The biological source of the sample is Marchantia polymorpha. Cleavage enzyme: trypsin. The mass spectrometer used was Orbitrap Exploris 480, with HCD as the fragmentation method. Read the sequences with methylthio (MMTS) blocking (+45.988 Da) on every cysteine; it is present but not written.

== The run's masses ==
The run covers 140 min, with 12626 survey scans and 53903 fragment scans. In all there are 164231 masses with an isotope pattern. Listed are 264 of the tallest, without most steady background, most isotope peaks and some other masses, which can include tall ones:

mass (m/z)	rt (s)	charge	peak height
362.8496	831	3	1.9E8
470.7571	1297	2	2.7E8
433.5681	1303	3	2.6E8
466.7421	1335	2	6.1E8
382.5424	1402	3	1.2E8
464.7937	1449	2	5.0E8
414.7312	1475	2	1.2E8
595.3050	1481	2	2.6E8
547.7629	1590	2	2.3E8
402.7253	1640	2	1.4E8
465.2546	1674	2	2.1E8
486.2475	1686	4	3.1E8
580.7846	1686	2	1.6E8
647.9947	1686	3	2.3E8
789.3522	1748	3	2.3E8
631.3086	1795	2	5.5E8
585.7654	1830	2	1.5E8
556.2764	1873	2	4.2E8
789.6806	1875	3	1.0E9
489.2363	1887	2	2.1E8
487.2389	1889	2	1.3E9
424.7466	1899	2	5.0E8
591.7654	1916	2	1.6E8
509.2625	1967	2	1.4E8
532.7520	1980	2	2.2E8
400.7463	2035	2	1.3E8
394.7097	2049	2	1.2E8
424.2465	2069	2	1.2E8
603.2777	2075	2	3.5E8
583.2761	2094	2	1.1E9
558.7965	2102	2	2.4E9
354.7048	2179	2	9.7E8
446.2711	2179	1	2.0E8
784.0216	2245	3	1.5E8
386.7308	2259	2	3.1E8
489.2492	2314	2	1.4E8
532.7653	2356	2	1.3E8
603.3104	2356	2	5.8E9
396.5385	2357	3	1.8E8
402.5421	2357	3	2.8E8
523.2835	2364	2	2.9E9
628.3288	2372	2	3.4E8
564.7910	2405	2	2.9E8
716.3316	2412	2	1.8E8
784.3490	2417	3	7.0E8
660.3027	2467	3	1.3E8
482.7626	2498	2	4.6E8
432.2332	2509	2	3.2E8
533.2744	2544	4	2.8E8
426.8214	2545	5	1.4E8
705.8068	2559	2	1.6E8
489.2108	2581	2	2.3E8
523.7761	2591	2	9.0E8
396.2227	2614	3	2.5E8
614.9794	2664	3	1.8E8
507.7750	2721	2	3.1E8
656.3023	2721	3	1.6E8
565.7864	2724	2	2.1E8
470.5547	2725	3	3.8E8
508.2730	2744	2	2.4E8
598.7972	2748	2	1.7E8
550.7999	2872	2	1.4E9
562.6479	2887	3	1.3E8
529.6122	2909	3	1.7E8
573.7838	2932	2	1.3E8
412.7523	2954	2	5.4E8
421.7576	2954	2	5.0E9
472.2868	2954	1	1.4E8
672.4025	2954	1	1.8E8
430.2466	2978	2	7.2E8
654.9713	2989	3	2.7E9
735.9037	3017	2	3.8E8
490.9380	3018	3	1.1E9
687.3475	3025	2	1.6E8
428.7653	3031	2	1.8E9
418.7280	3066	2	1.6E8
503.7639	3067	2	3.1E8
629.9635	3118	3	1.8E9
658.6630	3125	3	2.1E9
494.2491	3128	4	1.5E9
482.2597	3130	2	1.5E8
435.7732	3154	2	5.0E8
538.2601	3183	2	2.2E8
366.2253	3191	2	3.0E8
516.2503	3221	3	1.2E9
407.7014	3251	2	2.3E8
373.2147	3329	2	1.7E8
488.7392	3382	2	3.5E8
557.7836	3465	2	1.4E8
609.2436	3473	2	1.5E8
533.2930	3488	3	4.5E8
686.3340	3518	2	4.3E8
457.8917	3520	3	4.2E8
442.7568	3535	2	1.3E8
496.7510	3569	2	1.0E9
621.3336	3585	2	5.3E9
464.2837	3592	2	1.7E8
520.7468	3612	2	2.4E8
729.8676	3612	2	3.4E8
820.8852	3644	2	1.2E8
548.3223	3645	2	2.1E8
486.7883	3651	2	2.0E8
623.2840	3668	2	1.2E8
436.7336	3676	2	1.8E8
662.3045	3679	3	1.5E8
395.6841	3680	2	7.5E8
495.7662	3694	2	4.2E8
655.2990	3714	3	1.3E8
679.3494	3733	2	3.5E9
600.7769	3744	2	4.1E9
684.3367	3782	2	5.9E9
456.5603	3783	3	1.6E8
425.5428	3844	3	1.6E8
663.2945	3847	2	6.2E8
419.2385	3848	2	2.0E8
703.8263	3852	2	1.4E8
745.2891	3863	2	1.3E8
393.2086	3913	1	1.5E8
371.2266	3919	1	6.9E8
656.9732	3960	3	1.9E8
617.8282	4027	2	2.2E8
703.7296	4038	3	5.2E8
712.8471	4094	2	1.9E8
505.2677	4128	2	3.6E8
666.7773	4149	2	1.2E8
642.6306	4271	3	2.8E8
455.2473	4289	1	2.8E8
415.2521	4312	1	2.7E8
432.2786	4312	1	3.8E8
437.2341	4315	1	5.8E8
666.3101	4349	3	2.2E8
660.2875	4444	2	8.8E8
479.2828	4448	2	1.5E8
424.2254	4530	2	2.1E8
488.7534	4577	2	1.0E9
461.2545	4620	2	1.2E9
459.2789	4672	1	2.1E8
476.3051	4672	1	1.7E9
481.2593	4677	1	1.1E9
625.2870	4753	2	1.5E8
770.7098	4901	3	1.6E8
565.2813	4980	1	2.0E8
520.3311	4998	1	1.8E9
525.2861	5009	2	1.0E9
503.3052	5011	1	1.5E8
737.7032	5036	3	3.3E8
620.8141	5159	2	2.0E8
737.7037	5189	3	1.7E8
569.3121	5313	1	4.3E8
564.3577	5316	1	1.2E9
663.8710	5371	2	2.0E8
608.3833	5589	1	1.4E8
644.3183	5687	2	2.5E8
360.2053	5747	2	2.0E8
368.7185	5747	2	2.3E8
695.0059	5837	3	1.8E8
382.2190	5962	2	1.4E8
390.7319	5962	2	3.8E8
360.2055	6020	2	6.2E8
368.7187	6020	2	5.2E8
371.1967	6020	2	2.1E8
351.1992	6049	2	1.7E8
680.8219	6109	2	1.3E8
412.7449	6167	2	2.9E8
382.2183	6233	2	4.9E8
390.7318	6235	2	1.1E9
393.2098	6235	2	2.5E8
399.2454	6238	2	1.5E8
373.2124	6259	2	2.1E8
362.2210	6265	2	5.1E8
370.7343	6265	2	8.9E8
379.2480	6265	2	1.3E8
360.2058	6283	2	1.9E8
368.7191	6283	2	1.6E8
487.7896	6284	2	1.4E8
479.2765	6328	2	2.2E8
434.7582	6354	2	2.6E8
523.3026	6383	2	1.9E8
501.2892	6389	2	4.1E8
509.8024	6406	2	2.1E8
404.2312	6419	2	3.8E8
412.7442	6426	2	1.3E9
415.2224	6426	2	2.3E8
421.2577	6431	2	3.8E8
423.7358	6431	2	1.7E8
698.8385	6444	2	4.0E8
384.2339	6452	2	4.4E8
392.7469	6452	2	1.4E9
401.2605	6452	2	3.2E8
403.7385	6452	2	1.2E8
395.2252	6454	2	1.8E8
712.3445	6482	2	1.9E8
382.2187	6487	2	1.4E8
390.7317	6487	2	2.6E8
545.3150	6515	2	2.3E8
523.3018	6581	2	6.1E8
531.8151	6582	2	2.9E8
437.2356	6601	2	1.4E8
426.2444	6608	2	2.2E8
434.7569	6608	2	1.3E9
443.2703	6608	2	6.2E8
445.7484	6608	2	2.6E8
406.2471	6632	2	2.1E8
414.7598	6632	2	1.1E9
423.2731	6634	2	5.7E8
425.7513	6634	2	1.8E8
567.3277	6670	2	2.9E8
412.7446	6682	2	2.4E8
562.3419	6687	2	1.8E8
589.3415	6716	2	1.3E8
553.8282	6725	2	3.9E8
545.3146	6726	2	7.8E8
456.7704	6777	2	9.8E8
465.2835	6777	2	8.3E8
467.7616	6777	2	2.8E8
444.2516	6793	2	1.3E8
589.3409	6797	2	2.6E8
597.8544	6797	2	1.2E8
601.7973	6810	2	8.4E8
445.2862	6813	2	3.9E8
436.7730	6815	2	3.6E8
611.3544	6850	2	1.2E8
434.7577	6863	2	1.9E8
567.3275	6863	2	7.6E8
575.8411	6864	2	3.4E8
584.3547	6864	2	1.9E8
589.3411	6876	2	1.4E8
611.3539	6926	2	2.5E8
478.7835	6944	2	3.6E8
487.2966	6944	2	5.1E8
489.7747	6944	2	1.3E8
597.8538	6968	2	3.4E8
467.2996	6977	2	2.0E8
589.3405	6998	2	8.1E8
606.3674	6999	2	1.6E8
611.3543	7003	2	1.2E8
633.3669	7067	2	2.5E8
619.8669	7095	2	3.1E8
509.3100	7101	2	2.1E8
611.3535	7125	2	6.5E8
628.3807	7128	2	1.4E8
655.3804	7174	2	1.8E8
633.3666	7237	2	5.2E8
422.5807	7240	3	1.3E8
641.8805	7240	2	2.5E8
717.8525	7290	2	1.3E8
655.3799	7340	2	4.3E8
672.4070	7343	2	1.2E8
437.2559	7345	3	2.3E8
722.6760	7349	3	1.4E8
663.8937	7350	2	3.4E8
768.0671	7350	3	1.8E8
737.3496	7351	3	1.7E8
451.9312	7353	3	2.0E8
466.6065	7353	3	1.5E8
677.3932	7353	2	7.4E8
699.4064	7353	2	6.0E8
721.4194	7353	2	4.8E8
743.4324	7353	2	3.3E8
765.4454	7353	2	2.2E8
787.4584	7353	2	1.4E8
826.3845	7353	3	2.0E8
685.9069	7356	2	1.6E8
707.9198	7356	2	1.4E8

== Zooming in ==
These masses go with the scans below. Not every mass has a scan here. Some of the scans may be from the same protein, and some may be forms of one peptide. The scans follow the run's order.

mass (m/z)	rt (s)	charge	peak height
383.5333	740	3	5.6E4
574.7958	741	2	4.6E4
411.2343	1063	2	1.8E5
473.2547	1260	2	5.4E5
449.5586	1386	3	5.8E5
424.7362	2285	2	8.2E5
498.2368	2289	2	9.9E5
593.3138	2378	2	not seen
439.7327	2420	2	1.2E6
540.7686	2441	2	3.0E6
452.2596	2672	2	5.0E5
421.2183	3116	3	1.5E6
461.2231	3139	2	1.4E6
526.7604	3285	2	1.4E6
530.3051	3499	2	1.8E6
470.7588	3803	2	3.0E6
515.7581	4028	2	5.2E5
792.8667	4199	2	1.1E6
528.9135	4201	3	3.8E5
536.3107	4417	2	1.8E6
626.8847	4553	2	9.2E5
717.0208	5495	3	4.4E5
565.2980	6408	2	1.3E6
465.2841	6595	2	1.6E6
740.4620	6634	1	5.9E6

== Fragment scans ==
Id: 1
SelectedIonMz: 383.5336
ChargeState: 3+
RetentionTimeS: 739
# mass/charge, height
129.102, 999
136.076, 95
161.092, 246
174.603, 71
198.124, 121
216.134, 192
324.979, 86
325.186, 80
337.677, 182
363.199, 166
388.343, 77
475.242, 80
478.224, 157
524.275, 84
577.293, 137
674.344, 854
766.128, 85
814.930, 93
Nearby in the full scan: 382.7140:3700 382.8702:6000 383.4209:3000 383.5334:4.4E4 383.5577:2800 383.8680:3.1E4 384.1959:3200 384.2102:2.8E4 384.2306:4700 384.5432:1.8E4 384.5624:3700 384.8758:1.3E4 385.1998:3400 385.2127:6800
Suggested sequence: TSASKPVDTSR
Match confidence: near certain, 99%
Next best: -
Protein: Replication factor C subunit 1 (AXG93_4697s1070, A0A176VQ97)
Peak identities:
161.09 a2
198.12 internal SK-H2O
216.13 internal SK
337.68 y6 2+
363.20 y3
478.22 y4
524.28 y10 2+
577.29 y5
674.34 y6

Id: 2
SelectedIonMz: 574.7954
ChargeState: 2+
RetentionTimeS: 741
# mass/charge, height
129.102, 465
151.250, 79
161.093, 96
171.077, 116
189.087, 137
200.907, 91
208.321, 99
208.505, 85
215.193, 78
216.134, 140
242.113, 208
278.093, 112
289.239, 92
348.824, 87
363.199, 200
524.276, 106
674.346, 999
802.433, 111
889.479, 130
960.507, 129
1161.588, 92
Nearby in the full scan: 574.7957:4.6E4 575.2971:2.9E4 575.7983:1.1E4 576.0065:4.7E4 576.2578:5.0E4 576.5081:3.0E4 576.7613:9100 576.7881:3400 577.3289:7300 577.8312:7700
The same neutral mass as scan 1, in a different charge state and at about the same time. Recurring here: scan 1's y3, y6 and y10 2+.
Suggested sequence: TSASKPVDTSR
Match confidence: near certain, 99%
Next best: -
Protein: Replication factor C subunit 1 (AXG93_4697s1070, A0A176VQ97)
Peak identities:
161.09 a2
171.08 b2-H2O
189.09 b2
216.13 internal SK
242.11 b3-H2O
363.20 y3
524.28 y10 2+
674.35 y6
802.43 y7
889.48 y8
960.51 y9

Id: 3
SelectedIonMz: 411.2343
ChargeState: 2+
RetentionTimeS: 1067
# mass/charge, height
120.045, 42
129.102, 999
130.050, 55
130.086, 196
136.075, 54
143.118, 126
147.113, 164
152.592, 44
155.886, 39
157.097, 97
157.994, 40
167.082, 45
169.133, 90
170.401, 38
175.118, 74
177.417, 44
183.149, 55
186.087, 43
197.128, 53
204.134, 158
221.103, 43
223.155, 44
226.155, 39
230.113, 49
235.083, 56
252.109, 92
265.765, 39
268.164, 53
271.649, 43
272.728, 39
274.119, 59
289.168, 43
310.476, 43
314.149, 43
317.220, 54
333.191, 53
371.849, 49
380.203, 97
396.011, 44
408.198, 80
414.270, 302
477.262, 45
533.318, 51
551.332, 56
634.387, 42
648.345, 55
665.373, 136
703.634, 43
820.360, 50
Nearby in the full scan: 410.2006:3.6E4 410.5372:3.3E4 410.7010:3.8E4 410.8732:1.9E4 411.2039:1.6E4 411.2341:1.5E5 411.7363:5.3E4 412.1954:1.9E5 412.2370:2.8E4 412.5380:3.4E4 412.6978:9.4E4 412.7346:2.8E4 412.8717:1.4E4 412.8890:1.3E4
Suggested sequence: GVNHPLGK
Match confidence: near certain, 99%
Next best: -
Protein: 3-dehydroquinate synthase (AXG93_4324s1570, A0A176W020)
Peak identities:
129.10 a2
130.09 y1-NH3
147.11 y1
157.10 b2
204.13 y2
252.11 internal NH
268.16 internal PLG
317.22 y3
333.19 y6 2+
380.20 a4
408.20 b4
414.27 y4
551.33 y5
648.35 y6-NH3
665.37 y6

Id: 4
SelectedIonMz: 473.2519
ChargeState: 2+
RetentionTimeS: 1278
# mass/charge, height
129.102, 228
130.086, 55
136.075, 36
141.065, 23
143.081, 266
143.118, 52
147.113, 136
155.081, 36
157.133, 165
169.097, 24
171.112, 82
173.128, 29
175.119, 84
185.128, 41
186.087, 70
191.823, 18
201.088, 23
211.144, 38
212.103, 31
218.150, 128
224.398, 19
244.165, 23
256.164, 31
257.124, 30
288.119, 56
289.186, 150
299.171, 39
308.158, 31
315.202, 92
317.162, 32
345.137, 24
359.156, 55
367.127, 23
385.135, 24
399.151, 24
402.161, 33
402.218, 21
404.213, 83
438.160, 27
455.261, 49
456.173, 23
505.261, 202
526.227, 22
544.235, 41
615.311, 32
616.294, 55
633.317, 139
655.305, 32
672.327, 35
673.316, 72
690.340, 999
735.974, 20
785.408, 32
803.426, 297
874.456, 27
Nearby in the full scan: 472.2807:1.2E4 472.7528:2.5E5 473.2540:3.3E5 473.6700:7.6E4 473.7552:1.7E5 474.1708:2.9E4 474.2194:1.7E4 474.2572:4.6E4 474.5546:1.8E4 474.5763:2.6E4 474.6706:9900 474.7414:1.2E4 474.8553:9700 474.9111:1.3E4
Suggested sequence: AALGQTDAAK
Match confidence: near certain, 99%
Next best: -
Protein: peptidylprolyl isomerase (Mp_7g09270, A0AAF6BXQ2)
Peak identities:
129.10 y1-H2O
130.09 y1-NH3
143.08 b2
143.12 internal LG-CO
147.11 y1
157.13 internal AL-CO
171.11 internal LG
185.13 internal AL
186.09 internal GQ
218.15 y2
256.16 b3
288.12 internal TDA
289.19 y3
299.17 internal LGQ
308.16 y6-H2O 2+
317.16 y6 2+
345.14 internal QTD
359.16 internal TDAA
402.16 internal GQTD
402.22 y8 2+
404.21 y4
505.26 y5
615.31 y6-H2O
616.29 y6-NH3
633.32 y6
672.33 y7-H2O
673.32 y7-NH3
690.34 y7
785.41 y8-H2O
803.43 y8
874.46 y9

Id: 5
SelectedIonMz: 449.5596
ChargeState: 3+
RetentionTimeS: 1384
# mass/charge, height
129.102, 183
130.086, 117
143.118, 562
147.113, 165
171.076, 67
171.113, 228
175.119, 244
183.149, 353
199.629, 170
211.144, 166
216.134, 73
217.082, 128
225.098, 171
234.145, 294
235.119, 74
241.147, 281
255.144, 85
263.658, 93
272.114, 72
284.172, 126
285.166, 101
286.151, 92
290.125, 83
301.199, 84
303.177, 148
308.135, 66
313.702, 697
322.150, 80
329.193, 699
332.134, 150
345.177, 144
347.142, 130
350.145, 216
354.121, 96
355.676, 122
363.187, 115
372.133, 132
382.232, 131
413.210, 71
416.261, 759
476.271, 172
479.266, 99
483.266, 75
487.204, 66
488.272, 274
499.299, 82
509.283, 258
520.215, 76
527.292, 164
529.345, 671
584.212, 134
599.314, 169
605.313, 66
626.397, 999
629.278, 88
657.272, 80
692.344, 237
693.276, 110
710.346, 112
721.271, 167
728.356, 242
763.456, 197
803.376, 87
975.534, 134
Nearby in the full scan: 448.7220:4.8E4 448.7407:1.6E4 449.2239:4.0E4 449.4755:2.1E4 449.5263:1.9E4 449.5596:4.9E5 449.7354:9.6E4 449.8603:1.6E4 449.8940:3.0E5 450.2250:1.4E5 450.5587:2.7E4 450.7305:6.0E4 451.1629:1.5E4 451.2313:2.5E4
Suggested sequence: M[+15.9949]SHPDHPLIQR
Match confidence: near certain, 99%
Next best: -
Protein: Coatomer subunit epsilon (Mp_1g28220, A0AAF6AV57)
Peak identities:
171.08 b2-CH4SO
175.12 y1
285.17 y2-H2O
286.15 y2-NH3
303.18 y2
308.14 b3-CH4SO
313.70 y5 2+
322.15 internal SHP
350.15 internal HPD
354.12 b3-H2O
372.13 b3
382.23 y6 2+
416.26 y3
479.27 y8-H2O 2+
487.20 internal HPDH
488.27 y8 2+
520.22 b5-CH4SO
529.35 y4
584.21 b5
626.40 y5
657.27 b6-CH4SO
693.28 a6
721.27 b6
763.46 y6
975.53 y8
Probable second peptide in the scan: RATPTQSEIESK [z=3] - y1 147.11, y2 234.15, b3 329.19, y3 363.19, y4 476.27, b5 527.29, y5 605.31, y6 692.34

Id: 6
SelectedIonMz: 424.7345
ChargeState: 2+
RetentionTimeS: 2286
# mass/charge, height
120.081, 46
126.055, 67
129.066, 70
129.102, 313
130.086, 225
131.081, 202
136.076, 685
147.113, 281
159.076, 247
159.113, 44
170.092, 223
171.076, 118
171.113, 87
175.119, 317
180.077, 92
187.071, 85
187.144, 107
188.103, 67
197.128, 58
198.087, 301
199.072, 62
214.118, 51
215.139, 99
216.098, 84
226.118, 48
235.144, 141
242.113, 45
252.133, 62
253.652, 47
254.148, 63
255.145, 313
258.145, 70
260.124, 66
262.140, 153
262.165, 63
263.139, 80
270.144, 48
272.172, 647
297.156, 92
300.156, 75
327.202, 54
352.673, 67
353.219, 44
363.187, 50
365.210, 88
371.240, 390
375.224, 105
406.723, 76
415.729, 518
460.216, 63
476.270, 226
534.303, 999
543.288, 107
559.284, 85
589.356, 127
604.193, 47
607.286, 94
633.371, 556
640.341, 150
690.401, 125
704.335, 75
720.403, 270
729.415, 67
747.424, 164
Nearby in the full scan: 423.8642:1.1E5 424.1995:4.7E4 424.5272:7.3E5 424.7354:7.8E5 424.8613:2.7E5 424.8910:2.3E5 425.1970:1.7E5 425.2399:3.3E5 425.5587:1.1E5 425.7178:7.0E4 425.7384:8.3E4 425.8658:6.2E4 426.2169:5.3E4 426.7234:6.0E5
Suggested sequence: QSVYVPR
Match confidence: near certain, 99%
Next best: -
Protein: Lipoxygenase (AXG93_2507s1220, A0A176W5K5)
Peak identities:
136.08 immonium Y
175.12 y1
188.10 a2
197.13 internal VP
198.09 b2-H2O
199.07 b2-NH3
216.10 b2
235.14 internal VY-CO
255.15 y2-NH3
263.14 internal VY
272.17 y2
297.16 b3-H2O
371.24 y3
415.73 parent-H2O 2+
460.22 b4-H2O
534.30 y4
559.28 b5-H2O
633.37 y5
720.40 y6

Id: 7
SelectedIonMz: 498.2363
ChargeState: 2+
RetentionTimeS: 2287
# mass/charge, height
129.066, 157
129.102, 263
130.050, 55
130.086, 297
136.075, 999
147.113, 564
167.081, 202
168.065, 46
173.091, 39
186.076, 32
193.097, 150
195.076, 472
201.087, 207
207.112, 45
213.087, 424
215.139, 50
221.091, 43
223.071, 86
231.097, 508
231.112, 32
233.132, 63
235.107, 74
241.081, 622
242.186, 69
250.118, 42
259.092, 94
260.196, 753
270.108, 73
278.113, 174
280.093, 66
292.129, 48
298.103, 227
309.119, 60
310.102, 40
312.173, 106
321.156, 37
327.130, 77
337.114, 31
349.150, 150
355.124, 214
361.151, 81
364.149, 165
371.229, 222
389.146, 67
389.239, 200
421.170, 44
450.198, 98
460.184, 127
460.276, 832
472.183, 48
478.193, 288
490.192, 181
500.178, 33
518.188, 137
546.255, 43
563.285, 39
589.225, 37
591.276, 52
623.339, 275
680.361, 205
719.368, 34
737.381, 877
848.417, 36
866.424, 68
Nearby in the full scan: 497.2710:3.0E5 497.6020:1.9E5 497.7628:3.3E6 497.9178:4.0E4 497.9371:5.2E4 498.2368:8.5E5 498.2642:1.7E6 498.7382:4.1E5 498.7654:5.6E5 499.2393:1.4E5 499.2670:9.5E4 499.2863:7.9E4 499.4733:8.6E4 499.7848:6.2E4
Suggested sequence: EEGGYAEIK
Match confidence: near certain, 99%
Next best: -
Protein: glutamine synthetase (MARPO_3414s0001, A0A2R6VXF8)
Peak identities:
129.10 y1-H2O
130.09 y1-NH3
136.08 immonium Y
147.11 y1
173.09 internal AE-CO
193.10 internal GY-CO
201.09 internal AE
207.11 internal YA-CO
221.09 internal GY
231.10 a2
235.11 internal YA
241.08 b2-H2O
242.19 y2-H2O
259.09 b2
260.20 y2
278.11 internal GGY
292.13 internal GYA
298.10 b3-H2O
312.17 y5 2+
349.15 internal GGYA
355.12 b4-H2O
364.15 internal YAE
371.23 y3-H2O
389.24 y3
421.17 internal GYAE
460.28 y4
518.19 b5-H2O
589.23 b6-H2O
623.34 y5
680.36 y6
719.37 y7-H2O
737.38 y7
848.42 y8-H2O
866.42 y8

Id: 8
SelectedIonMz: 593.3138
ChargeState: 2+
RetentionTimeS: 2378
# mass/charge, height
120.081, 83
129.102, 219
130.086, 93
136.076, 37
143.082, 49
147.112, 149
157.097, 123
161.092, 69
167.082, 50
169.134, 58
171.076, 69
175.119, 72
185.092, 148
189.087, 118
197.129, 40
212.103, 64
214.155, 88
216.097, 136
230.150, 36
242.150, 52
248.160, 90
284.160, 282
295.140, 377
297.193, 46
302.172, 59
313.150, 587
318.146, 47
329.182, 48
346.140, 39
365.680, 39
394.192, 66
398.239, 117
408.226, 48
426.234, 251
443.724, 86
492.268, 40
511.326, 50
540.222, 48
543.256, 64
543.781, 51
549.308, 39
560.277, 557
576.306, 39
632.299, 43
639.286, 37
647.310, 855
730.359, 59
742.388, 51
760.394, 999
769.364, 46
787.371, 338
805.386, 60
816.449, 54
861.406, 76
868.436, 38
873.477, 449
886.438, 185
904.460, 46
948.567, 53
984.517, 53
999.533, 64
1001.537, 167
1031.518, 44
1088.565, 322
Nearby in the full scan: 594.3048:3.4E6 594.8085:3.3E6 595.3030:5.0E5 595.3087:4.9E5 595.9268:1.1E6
Suggested sequence: PSQILSPSGSGR
Match confidence: very likely, 90%
Next best: -
Peak identities:
157.10 a2
167.08 b2-H2O
175.12 y1
185.09 b2
214.16 internal QI-CO
216.10 internal SQ
242.15 internal QI
295.14 b3-H2O
313.15 b3
329.18 internal SQI
398.24 a4
408.23 b4-H2O
426.23 b4
492.27 y10-H2O 2+
543.26 y6-NH3
560.28 y6
647.31 y7
742.39 y8-H2O
760.39 y8
873.48 y9
984.52 y10-NH3
1001.54 y10
1088.57 y11

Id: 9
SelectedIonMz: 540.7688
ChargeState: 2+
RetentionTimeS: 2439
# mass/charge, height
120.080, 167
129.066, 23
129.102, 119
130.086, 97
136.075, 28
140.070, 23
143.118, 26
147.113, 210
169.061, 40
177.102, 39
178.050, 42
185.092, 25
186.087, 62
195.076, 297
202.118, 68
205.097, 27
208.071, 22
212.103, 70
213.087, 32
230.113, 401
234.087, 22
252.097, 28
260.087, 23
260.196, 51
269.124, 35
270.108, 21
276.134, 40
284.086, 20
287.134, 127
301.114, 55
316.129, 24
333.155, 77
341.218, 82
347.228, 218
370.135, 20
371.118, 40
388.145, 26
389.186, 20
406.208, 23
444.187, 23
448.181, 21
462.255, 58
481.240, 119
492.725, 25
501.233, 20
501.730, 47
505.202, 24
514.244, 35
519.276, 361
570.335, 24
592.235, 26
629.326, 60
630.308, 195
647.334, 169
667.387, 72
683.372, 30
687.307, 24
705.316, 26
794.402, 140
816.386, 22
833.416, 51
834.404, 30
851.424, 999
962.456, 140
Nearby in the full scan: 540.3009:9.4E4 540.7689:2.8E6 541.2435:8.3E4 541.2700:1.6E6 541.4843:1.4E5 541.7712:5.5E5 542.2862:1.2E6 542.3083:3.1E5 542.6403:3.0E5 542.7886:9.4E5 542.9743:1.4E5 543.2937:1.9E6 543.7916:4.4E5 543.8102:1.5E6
Suggested sequence: TQGFQGDSLK
Match confidence: near certain, 99%
Next best: -
Protein: Lipoxygenase (AXG93_2507s1220, A0A176W5K5)
Peak identities:
120.08 immonium F
129.10 y1-H2O
130.09 y1-NH3
147.11 y1
177.10 internal GF-CO
186.09 internal QG
202.12 a2
205.10 internal GF
212.10 b2-H2O
213.09 b2-NH3
230.11 b2
260.09 internal GDS
260.20 y2
269.12 b3-H2O
270.11 b3-NH3
276.13 internal FQ
287.13 b3
301.11 internal QGD
333.16 internal QGF
347.23 y3
388.15 internal QGDS
448.18 internal FQGD
462.26 y4
481.24 y9-H2O 2+
519.28 y5
629.33 y6-H2O
630.31 y6-NH3
647.33 y6
794.40 y7
833.42 y8-H2O
834.40 y8-NH3
851.42 y8
962.46 y9-NH3

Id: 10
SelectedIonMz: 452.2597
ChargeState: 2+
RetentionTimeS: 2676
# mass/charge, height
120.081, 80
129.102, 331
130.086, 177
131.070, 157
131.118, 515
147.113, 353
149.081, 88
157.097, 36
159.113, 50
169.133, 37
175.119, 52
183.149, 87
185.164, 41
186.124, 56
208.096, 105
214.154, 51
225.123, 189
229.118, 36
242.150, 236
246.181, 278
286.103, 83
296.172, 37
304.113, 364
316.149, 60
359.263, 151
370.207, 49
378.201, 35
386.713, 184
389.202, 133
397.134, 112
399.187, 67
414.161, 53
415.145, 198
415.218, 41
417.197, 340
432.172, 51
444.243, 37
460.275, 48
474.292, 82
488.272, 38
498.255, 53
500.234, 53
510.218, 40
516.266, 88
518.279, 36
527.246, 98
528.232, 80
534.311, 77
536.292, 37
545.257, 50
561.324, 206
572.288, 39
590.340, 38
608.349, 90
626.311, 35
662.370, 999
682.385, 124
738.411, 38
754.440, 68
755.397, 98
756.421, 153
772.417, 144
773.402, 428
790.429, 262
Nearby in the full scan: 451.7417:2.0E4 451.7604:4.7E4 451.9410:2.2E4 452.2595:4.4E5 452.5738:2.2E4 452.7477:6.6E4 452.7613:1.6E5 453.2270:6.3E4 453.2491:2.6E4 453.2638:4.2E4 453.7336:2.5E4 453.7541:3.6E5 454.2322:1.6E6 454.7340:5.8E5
Suggested sequence: IQTSDLVK
Match confidence: near certain, 99%
Next best: -
Protein: 4a-hydroxytetrahydrobiopterin dehydratase (AXG93_2415s1570, A0A176VWP9)
Peak identities:
129.10 y1-H2O
130.09 y1-NH3
147.11 y1
214.15 a2
225.12 b2-NH3
229.12 internal DL
242.15 b2
246.18 y2
286.10 internal TSD-H2O
304.11 internal TSD
316.15 internal SDL
359.26 y3
386.71 y7-H2O 2+
415.22 internal SDLV
417.20 internal TSDL
432.17 internal QTSD
474.29 y4
527.25 b5-H2O
528.23 b5-NH3
545.26 b5
561.32 y5
662.37 y6
772.42 y7-H2O
773.40 y7-NH3
790.43 y7

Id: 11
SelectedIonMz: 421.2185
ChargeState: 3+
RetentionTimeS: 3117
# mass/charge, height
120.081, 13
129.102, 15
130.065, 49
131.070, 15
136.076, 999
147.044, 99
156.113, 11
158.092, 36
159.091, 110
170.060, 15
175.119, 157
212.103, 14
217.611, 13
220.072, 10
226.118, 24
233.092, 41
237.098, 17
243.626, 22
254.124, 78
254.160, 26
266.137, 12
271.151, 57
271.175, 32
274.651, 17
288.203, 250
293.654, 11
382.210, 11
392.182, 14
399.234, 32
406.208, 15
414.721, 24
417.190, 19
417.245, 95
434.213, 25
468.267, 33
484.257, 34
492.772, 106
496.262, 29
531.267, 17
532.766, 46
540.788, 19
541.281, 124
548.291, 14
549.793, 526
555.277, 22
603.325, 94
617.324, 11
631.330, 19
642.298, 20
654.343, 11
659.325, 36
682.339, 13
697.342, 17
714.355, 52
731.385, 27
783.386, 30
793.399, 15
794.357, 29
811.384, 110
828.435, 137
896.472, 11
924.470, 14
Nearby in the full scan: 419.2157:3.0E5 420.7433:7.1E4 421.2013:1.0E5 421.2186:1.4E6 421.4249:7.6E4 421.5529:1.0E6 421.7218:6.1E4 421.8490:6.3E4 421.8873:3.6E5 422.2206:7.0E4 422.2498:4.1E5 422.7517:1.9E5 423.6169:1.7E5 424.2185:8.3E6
Suggested sequence: YNRPQWEIR
Match confidence: near certain, 99%
Next best: -
Protein: AIG1-type G domain-containing protein (AXG93_3559s1010, A0A176WN24)
Peak identities:
136.08 immonium Y
158.09 y1-NH3
159.09 immonium W
175.12 y1
217.61 b3 2+
226.12 internal PQ
254.16 internal RP
266.14 b4 2+
271.15 internal NR
271.18 y2-NH3
288.20 y2
293.65 y4-NH3 2+
399.23 y3-H2O
406.21 y6-NH3 2+
414.72 y6 2+
417.19 b3-NH3
417.25 y3
434.21 b3
484.26 y7-NH3 2+
492.77 y7 2+
496.26 internal NRPQ
531.27 b4
540.79 y8-H2O 2+
541.28 y8-NH3 2+
549.79 y8 2+
603.33 y4
631.33 a5
642.30 b5-NH3
659.33 b5
714.36 y5-NH3
731.39 y5
828.44 y6

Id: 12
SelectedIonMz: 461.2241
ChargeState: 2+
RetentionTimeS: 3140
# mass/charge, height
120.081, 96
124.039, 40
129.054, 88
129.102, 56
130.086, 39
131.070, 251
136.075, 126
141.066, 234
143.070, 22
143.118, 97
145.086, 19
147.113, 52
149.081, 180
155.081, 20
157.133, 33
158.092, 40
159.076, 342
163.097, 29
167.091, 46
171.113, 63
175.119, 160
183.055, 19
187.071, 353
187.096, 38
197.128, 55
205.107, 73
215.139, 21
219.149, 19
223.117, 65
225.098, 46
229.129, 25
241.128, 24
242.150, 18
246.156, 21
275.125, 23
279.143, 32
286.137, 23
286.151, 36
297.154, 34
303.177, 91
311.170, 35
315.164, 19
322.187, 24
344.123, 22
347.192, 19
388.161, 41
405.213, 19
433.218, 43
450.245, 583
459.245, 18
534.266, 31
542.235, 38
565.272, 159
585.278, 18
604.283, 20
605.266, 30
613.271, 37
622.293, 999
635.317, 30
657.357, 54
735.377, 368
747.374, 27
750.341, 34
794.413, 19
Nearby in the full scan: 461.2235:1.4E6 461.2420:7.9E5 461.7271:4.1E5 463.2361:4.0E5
Suggested sequence: GEIGDFGAR
Match confidence: near certain, 99%
Next best: -
Protein: 4a-hydroxytetrahydrobiopterin dehydratase (AXG93_2415s1570, A0A176VWP9)
Peak identities:
120.08 immonium F
143.12 internal IG-CO
158.09 y1-NH3
159.08 a2
171.11 internal IG
175.12 y1
187.07 b2
229.13 y2-NH3
246.16 y2
286.14 internal IGD
286.15 y3-NH3
303.18 y3
433.22 y4-NH3
450.25 y4
565.27 y5
604.28 y6-H2O
605.27 y6-NH3
622.29 y6
735.38 y7

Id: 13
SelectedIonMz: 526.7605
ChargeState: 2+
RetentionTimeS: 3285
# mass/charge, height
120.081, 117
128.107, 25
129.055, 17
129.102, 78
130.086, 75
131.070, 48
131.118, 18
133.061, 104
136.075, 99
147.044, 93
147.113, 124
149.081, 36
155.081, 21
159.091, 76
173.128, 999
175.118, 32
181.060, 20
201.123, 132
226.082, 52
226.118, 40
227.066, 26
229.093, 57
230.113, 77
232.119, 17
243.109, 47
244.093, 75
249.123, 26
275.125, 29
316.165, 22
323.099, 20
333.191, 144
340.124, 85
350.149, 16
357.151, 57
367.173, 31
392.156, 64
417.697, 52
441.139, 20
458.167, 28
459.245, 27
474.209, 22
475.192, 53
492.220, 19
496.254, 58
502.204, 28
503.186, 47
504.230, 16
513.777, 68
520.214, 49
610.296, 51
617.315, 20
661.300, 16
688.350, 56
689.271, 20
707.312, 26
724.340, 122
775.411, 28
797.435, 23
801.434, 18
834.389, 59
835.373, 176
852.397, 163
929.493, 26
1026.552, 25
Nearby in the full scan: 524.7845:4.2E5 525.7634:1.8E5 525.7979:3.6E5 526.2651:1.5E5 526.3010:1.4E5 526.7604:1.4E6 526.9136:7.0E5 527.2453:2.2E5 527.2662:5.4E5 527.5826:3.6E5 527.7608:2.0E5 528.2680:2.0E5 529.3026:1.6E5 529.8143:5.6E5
Suggested sequence: SLQNNYWK
Match confidence: near certain, 99%
Next best: -
Protein: phosphoethanolamine N-methyltransferase (AXG93_4620s1080, A0A176VWV5)
Peak identities:
129.10 y1-H2O
130.09 y1-NH3
136.08 immonium Y
147.11 y1
159.09 immonium W
173.13 a2
201.12 b2
229.09 internal NN
243.11 internal QN
316.17 y2-NH3
333.19 y2
350.15 internal YW
357.15 internal QNN
392.16 internal NNY
496.25 y3
520.21 internal QNNY
610.30 y4
707.31 y5-NH3
724.34 y5
835.37 y6-NH3
852.40 y6

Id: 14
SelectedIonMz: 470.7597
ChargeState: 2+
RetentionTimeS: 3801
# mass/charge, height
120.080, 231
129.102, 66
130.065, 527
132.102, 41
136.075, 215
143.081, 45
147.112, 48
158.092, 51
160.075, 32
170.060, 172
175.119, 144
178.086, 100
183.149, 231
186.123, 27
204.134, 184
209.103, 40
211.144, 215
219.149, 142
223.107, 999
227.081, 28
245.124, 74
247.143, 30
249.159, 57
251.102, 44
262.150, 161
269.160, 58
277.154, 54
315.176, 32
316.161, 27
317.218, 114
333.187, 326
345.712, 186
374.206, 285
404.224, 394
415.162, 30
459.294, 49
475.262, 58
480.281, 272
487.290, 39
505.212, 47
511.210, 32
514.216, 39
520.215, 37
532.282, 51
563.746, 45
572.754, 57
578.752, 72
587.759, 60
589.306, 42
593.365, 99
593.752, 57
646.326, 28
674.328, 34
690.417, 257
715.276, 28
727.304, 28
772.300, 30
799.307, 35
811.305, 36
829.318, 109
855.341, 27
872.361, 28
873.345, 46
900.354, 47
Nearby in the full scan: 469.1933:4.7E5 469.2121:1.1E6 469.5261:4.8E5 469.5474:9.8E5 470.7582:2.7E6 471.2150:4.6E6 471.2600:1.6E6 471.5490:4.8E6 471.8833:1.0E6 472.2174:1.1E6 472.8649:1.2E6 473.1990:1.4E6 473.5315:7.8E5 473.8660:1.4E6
Suggested sequence: SYPIYIGK
Match confidence: near certain, 99%
Next best: -
Protein: 3-dehydroquinate synthase (AXG93_4324s1570, A0A176W020)
Peak identities:
129.10 y1-H2O
136.08 immonium Y
147.11 y1
186.12 y2-H2O
204.13 y2
223.11 a2
251.10 b2
317.22 y3
345.71 y6 2+
374.21 internal YPI
480.28 y4
487.29 internal PIYI
593.37 y5
690.42 y6

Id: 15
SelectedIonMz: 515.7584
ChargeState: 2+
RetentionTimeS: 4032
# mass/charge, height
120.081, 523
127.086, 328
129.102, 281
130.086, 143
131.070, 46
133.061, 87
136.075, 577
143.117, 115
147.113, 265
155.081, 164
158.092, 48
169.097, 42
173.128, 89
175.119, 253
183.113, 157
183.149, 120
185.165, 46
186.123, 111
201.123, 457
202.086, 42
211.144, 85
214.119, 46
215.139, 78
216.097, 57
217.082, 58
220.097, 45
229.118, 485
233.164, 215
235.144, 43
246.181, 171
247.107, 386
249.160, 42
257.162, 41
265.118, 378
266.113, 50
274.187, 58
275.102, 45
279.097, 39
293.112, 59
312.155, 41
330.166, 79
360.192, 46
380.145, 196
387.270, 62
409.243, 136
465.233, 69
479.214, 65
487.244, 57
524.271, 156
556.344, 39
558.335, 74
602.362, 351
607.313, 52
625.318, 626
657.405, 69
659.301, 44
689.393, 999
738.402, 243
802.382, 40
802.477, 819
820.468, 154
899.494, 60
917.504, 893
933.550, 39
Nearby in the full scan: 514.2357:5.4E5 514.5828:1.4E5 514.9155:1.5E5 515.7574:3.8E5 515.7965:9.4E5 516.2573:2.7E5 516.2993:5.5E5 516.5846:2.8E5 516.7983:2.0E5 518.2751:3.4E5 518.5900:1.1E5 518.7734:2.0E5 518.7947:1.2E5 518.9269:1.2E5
Suggested sequence: EYITDYVK
Match confidence: near certain, 99%
Next best: -
Protein: Lipoxygenase (AXG93_2507s1220, A0A176W5K5)
Peak identities:
129.10 y1-H2O
130.09 y1-NH3
136.08 immonium Y
147.11 y1
246.18 y2
265.12 a2
275.10 b2-H2O
293.11 b2
312.16 internal ITD-H2O
330.17 internal ITD
380.15 internal TDY
409.24 y3
479.21 internal TDYV
524.27 y4
607.31 y5-H2O
625.32 y5
738.40 y6

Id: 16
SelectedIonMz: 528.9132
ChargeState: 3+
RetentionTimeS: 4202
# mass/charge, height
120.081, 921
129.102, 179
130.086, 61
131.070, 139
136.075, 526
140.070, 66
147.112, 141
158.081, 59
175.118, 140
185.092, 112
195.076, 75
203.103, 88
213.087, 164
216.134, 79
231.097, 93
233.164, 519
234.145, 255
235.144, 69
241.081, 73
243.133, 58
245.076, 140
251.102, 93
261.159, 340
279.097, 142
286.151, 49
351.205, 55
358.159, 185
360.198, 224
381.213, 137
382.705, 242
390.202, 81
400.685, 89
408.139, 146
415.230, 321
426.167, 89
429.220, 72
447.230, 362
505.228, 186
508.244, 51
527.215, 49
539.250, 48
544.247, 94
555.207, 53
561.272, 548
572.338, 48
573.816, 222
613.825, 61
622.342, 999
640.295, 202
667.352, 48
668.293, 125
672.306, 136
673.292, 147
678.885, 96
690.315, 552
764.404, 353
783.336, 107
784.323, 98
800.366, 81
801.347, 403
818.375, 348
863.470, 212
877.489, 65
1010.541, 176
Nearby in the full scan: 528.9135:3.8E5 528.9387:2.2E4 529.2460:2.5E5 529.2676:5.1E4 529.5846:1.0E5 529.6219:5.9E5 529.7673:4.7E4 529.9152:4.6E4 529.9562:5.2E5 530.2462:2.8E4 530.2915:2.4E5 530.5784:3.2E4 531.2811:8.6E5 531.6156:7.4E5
Suggested sequence: FLEDYVQENSGQR
Match confidence: near certain, 99%
Next best: -
Protein: Lipoxygenase (AXG93_2507s1220, A0A176W5K5)
Peak identities:
120.08 immonium F
136.08 immonium Y
175.12 y1
233.16 a2
243.13 internal LE
245.08 internal ED
251.10 internal DY-CO
261.16 b2
279.10 internal DY
286.15 y2-NH3
358.16 internal LED
360.20 y3
390.20 b3
400.69 y7-H2O 2+
408.14 internal EDY
429.22 y4-H2O
447.23 y4
505.23 b4
544.25 y5-NH3
561.27 y5
640.30 a5
668.29 b5
672.31 y6-H2O
673.29 y6-NH3
690.32 y6
800.37 y7-H2O
801.35 y7-NH3
818.38 y7

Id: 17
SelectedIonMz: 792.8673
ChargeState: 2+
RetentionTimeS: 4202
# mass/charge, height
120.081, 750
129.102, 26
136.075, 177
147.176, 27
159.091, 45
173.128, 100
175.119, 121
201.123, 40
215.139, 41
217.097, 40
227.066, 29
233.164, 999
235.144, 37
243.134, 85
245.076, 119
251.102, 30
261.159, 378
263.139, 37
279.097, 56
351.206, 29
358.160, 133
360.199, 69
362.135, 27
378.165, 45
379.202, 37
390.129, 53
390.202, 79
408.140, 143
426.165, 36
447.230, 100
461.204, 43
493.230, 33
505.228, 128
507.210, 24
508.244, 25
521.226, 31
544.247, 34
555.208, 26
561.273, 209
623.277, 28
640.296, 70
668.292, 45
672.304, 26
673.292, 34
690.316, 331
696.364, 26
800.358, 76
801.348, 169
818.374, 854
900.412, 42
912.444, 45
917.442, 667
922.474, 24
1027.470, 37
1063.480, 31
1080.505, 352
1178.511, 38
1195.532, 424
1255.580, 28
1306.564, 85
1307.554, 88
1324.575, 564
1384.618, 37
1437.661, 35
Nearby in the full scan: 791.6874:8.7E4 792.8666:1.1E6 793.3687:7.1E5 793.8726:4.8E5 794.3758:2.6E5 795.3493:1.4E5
The same neutral mass as scan 16, at another charge and at about the same time. The peaks in common include that scan's b4, b5, y1, y3, y4, y5, y6 and y7.
Suggested sequence: FLEDYVQENSGQR
Match confidence: near certain, 99%
Next best: -
Protein: Lipoxygenase (AXG93_2507s1220, A0A176W5K5)
Peak identities:
120.08 immonium F
136.08 immonium Y
175.12 y1
215.14 internal LE-CO
227.07 internal ED-H2O
233.16 a2
235.14 internal YV-CO
243.13 internal LE
245.08 internal ED
251.10 internal DY-CO
261.16 b2
263.14 internal YV
279.10 internal DY
358.16 internal LED
360.20 y3
378.17 internal DYV
390.13 internal EDY-H2O
390.20 b3
408.14 internal EDY
447.23 y4
505.23 b4
507.21 internal EDYV
521.23 internal LEDY
544.25 y5-NH3
561.27 y5
640.30 a5
668.29 b5
672.30 y6-H2O
673.29 y6-NH3
690.32 y6
800.36 y7-H2O
801.35 y7-NH3
818.37 y7
900.41 y8-NH3
917.44 y8
1063.48 y9-NH3
1080.51 y9
1178.51 y10-NH3
1195.53 y10
1306.56 y11-H2O
1307.55 y11-NH3
1324.58 y11
1437.66 y12

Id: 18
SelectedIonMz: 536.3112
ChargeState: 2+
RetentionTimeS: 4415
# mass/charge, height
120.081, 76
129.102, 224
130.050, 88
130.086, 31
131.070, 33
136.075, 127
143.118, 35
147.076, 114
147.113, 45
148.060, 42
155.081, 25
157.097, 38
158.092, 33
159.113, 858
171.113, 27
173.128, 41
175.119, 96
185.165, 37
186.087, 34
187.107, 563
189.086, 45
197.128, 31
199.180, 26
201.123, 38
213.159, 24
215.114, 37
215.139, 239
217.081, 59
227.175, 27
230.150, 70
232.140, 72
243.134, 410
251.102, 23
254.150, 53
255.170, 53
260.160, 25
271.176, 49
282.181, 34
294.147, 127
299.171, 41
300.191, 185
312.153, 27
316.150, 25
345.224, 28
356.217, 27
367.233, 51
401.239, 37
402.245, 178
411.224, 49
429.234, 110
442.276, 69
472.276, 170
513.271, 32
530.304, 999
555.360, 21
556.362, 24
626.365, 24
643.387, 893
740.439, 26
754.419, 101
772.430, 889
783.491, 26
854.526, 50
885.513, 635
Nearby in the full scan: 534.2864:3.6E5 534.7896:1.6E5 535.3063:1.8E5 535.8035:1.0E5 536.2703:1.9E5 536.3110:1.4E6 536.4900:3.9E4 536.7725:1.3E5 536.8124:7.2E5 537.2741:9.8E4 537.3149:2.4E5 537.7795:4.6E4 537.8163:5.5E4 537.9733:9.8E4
Suggested sequence: SVIELGAGIGR
Match confidence: near certain, 99%
Next best: -
Protein: phosphoethanolamine N-methyltransferase (AXG93_4620s1080, A0A176VWV5)
Peak identities:
143.12 internal LG-CO
158.09 y1-NH3
159.11 a2
171.11 internal LG
175.12 y1
185.17 internal VI-CO
186.09 internal GAG
187.11 b2
213.16 internal VI
215.11 y2-NH3
215.14 internal IE-CO
232.14 y2
243.13 internal IE
282.18 b3-H2O
299.17 internal LGAG
300.19 b3
345.22 y3
356.22 internal IEL
401.24 a4
402.25 y4
411.22 b4-H2O
429.23 b4
530.30 y6
626.37 y7-NH3
643.39 y7
754.42 y8-H2O
772.43 y8
885.51 y9

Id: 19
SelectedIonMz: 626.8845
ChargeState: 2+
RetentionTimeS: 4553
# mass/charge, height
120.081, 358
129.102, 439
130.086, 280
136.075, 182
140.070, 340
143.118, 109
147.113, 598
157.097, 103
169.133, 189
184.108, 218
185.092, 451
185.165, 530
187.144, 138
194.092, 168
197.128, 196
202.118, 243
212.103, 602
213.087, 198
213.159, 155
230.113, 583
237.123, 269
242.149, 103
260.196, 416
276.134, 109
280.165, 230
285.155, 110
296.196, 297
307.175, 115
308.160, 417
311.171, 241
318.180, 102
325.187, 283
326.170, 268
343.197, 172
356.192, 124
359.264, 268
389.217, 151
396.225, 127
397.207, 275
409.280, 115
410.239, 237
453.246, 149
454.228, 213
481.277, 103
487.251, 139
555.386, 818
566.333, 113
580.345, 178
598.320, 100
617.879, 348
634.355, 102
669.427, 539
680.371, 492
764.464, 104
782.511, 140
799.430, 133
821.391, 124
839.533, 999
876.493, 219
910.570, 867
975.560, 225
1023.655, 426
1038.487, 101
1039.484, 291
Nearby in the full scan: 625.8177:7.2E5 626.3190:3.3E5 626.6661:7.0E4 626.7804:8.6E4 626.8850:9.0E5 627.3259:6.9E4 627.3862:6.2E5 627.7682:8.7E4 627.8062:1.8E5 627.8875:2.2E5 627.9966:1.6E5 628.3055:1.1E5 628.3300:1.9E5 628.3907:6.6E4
Suggested sequence: QTLAGINPVVIK
Match confidence: near certain, 99%
Next best: -
Protein: Lipoxygenase (AXG93_2507s1220, A0A176W5K5)
Peak identities:
129.10 y1-H2O
130.09 y1-NH3
147.11 y1
169.13 internal PV-CO
185.17 internal VI-CO
197.13 internal PV
202.12 a2
212.10 b2-H2O
213.09 b2-NH3
213.16 internal VI
230.11 b2
242.15 internal LAG
260.20 y2
285.16 internal GIN
296.20 internal PVV
311.17 internal NPV
325.19 b3-H2O
326.17 b3-NH3
343.20 b3
356.19 internal AGIN
359.26 y3
396.23 b4-H2O
397.21 b4-NH3
409.28 internal PVVI
410.24 internal NPVV
453.25 b5-H2O
454.23 b5-NH3
555.39 y5
566.33 b6-H2O
617.88 parent-H2O 2+
669.43 y6
680.37 b7-H2O
782.51 y7
839.53 y8
876.49 b9-H2O
910.57 y9
975.56 b10-H2O
1023.66 y10

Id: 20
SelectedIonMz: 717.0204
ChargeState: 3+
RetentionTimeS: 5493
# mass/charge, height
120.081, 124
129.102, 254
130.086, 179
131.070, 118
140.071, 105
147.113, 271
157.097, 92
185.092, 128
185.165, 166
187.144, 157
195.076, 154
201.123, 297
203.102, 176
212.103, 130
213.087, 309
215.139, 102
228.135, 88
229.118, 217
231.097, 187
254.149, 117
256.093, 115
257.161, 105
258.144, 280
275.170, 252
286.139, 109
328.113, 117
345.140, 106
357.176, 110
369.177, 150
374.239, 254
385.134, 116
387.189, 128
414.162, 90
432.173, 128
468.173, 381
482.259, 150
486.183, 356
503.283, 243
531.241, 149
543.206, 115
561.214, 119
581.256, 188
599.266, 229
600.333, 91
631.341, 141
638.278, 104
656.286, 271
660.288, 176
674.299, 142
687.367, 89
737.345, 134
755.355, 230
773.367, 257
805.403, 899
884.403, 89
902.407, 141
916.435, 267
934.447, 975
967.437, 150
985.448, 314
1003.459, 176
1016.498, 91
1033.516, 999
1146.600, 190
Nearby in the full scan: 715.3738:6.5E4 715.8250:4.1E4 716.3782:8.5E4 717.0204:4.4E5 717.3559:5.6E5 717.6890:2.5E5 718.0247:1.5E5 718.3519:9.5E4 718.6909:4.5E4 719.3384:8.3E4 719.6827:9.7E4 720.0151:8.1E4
Suggested sequence: ETDGTLGVETIVESSQEVQK
Match confidence: near certain, 99%
Next best: -
Protein: D-isomer specific 2-hydroxyacid dehydrogenase NAD-binding domain-containing protein (AXG93_163s1370, A0A176VCB6)
Peak identities:
129.10 y1-H2O
130.09 y1-NH3
147.11 y1
157.10 internal GV
187.14 internal TL-CO
201.12 internal VE-CO
203.10 a2
213.09 b2-H2O
215.14 internal TL
228.14 internal VQ
229.12 internal VE
231.10 b2
257.16 y2-H2O
258.14 y2-NH3
275.17 y2
286.14 internal GVE
328.11 b3-H2O
345.14 internal SQE
357.18 internal QEV
374.24 y3
385.13 b4-H2O
387.19 internal DGTL
432.17 internal ESSQ
486.18 b5-H2O
503.28 y4
599.27 b6-H2O
631.34 y5
656.29 b7-H2O
674.30 b7
755.36 b8-H2O
773.37 b8
805.40 y7
884.40 b9-H2O
902.41 b9
916.44 y8-H2O
934.45 y8
985.45 b10-H2O
1003.46 b10
1016.50 y9-NH3
1033.52 y9
1146.60 y10

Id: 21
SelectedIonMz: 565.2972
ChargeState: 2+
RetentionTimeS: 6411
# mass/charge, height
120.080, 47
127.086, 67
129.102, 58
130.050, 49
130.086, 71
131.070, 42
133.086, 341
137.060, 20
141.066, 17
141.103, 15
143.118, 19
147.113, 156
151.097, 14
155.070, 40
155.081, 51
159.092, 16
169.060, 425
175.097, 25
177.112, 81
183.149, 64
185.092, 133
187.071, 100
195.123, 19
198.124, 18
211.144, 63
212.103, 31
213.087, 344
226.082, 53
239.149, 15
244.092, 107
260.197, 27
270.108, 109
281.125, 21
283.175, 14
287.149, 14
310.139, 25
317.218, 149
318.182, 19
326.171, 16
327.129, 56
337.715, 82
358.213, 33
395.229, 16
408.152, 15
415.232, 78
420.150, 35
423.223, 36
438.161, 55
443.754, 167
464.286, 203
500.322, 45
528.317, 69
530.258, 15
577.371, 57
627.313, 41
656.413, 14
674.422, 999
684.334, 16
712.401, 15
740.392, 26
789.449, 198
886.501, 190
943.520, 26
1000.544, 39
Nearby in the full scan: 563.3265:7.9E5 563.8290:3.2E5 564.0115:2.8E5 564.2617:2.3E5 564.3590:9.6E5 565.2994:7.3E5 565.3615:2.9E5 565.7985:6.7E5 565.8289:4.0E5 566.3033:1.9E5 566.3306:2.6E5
Suggested sequence: [+42.0106]-SGGPDPLFGLK
Match confidence: near certain, 99%
Next best: -
Protein: Coatomer subunit epsilon (Mp_1g28220, A0AAF6AV57)
Peak identities:
120.08 immonium F
127.09 internal GP-CO
129.10 y1-H2O
130.05 b1
130.09 y1-NH3
147.11 y1
155.08 internal GP
169.06 b2-H2O
183.15 internal PL-CO
185.09 internal PD-CO
187.07 b2
211.14 internal PL
212.10 internal GGP
213.09 internal PD
226.08 b3-H2O
244.09 b3
260.20 y2
270.11 internal GPD
310.14 internal PDP
317.22 y3
318.18 internal LFG
326.17 internal DPL
327.13 internal GGPD
337.72 y6 2+
358.21 internal PLF
395.23 y7 2+
415.23 internal PLFG
423.22 internal PDPL
438.16 b5-H2O
443.75 y8 2+
464.29 y4
528.32 internal PLFGL
577.37 y5
627.31 internal PDPLFG
674.42 y6
789.45 y7
886.50 y8
943.52 y9
1000.54 y10

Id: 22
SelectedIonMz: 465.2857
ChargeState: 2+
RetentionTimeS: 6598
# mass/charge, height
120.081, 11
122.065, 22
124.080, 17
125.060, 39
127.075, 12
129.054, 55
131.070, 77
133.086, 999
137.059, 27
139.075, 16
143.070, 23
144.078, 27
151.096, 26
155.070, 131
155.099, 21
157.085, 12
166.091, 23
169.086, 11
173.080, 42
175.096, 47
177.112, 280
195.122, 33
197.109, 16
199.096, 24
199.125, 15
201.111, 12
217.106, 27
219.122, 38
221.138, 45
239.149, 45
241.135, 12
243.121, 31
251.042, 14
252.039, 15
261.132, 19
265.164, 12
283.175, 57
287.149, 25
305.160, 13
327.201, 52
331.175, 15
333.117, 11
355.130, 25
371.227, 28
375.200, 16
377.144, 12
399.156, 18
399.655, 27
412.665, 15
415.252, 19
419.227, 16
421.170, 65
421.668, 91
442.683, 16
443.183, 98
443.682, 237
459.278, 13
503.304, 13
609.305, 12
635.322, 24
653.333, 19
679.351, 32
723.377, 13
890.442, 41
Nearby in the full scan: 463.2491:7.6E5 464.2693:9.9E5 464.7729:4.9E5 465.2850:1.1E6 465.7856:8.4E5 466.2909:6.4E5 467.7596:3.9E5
Suggested sequence: unidentified

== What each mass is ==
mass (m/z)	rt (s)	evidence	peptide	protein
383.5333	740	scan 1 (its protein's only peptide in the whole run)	TSASKPVDTSR	Replication factor C subunit 1 (A0A176VQ97) (rests on one peptide)
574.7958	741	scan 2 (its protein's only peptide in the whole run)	TSASKPVDTSR	Replication factor C subunit 1 (A0A176VQ97) (rests on one peptide)
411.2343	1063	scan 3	GVNHPLGK	3-dehydroquinate synthase (A0A176W020)
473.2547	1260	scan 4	AALGQTDAAK	peptidylprolyl isomerase (A0AAF6BXQ2)
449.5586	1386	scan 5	M[+15.9949]SHPDHPLIQR	Coatomer subunit epsilon (A0AAF6AV57)
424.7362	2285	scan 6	QSVYVPR	Lipoxygenase (A0A176W5K5)
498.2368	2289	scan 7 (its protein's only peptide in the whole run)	EEGGYAEIK	glutamine synthetase (A0A2R6VXF8) (rests on one peptide)
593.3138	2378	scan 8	PSQILSPSGSGR	-
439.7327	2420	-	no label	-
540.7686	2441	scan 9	TQGFQGDSLK	Lipoxygenase (A0A176W5K5)
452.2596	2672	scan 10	IQTSDLVK	4a-hydroxytetrahydrobiopterin dehydratase (A0A176VWP9)
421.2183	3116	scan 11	YNRPQWEIR	AIG1-type G domain-containing protein (A0A176WN24)
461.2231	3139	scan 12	GEIGDFGAR	4a-hydroxytetrahydrobiopterin dehydratase (A0A176VWP9)
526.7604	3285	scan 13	SLQNNYWK	phosphoethanolamine N-methyltransferase (A0A176VWV5)
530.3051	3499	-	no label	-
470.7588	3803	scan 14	SYPIYIGK	3-dehydroquinate synthase (A0A176W020)
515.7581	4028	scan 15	EYITDYVK	Lipoxygenase (A0A176W5K5)
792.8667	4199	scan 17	FLEDYVQENSGQR	Lipoxygenase (A0A176W5K5)
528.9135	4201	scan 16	FLEDYVQENSGQR	Lipoxygenase (A0A176W5K5)
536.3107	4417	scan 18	SVIELGAGIGR	phosphoethanolamine N-methyltransferase (A0A176VWV5)
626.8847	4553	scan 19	QTLAGINPVVIK	Lipoxygenase (A0A176W5K5)
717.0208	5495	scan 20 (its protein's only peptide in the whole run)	ETDGTLGVETIVESSQEVQK	D-isomer specific 2-hydroxyacid dehydrogenase NAD-binding domain-containing protein (A0A176VCB6) (rests on one peptide)
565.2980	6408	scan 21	[+42.0106]-SGGPDPLFGLK	Coatomer subunit epsilon (A0AAF6AV57)
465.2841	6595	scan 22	no label	-
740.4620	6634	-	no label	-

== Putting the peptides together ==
- Scans 3 and 14: 2 peptides of 3-dehydroquinate synthase (AXG93_4324s1570, A0A176W020). These scans cover residues 115-122 and 249-256 of its 491 residues.
- Scans 5 and 21: 2 peptides of Coatomer subunit epsilon (Mp_1g28220, A0AAF6AV57). These scans cover residues 2-12 and 264-274 of its 292 residues.
- Scans 6, 9, 15, 16, 17 and 19: 5 peptides of Lipoxygenase (AXG93_2507s1220, A0A176W5K5). These scans cover residues 348-354, 363-372, 429-441, 473-484 and 766-773 of its 985 residues.
- Scans 10 and 12: 2 peptides of 4a-hydroxytetrahydrobiopterin dehydratase (AXG93_2415s1570, A0A176VWP9). These scans cover residues 73-81 and 222-229 of its 235 residues.
- Scans 13 and 18: 2 peptides of phosphoethanolamine N-methyltransferase (AXG93_4620s1080, A0A176VWV5). These scans cover residues 23-30 and 69-79 of its 509 residues.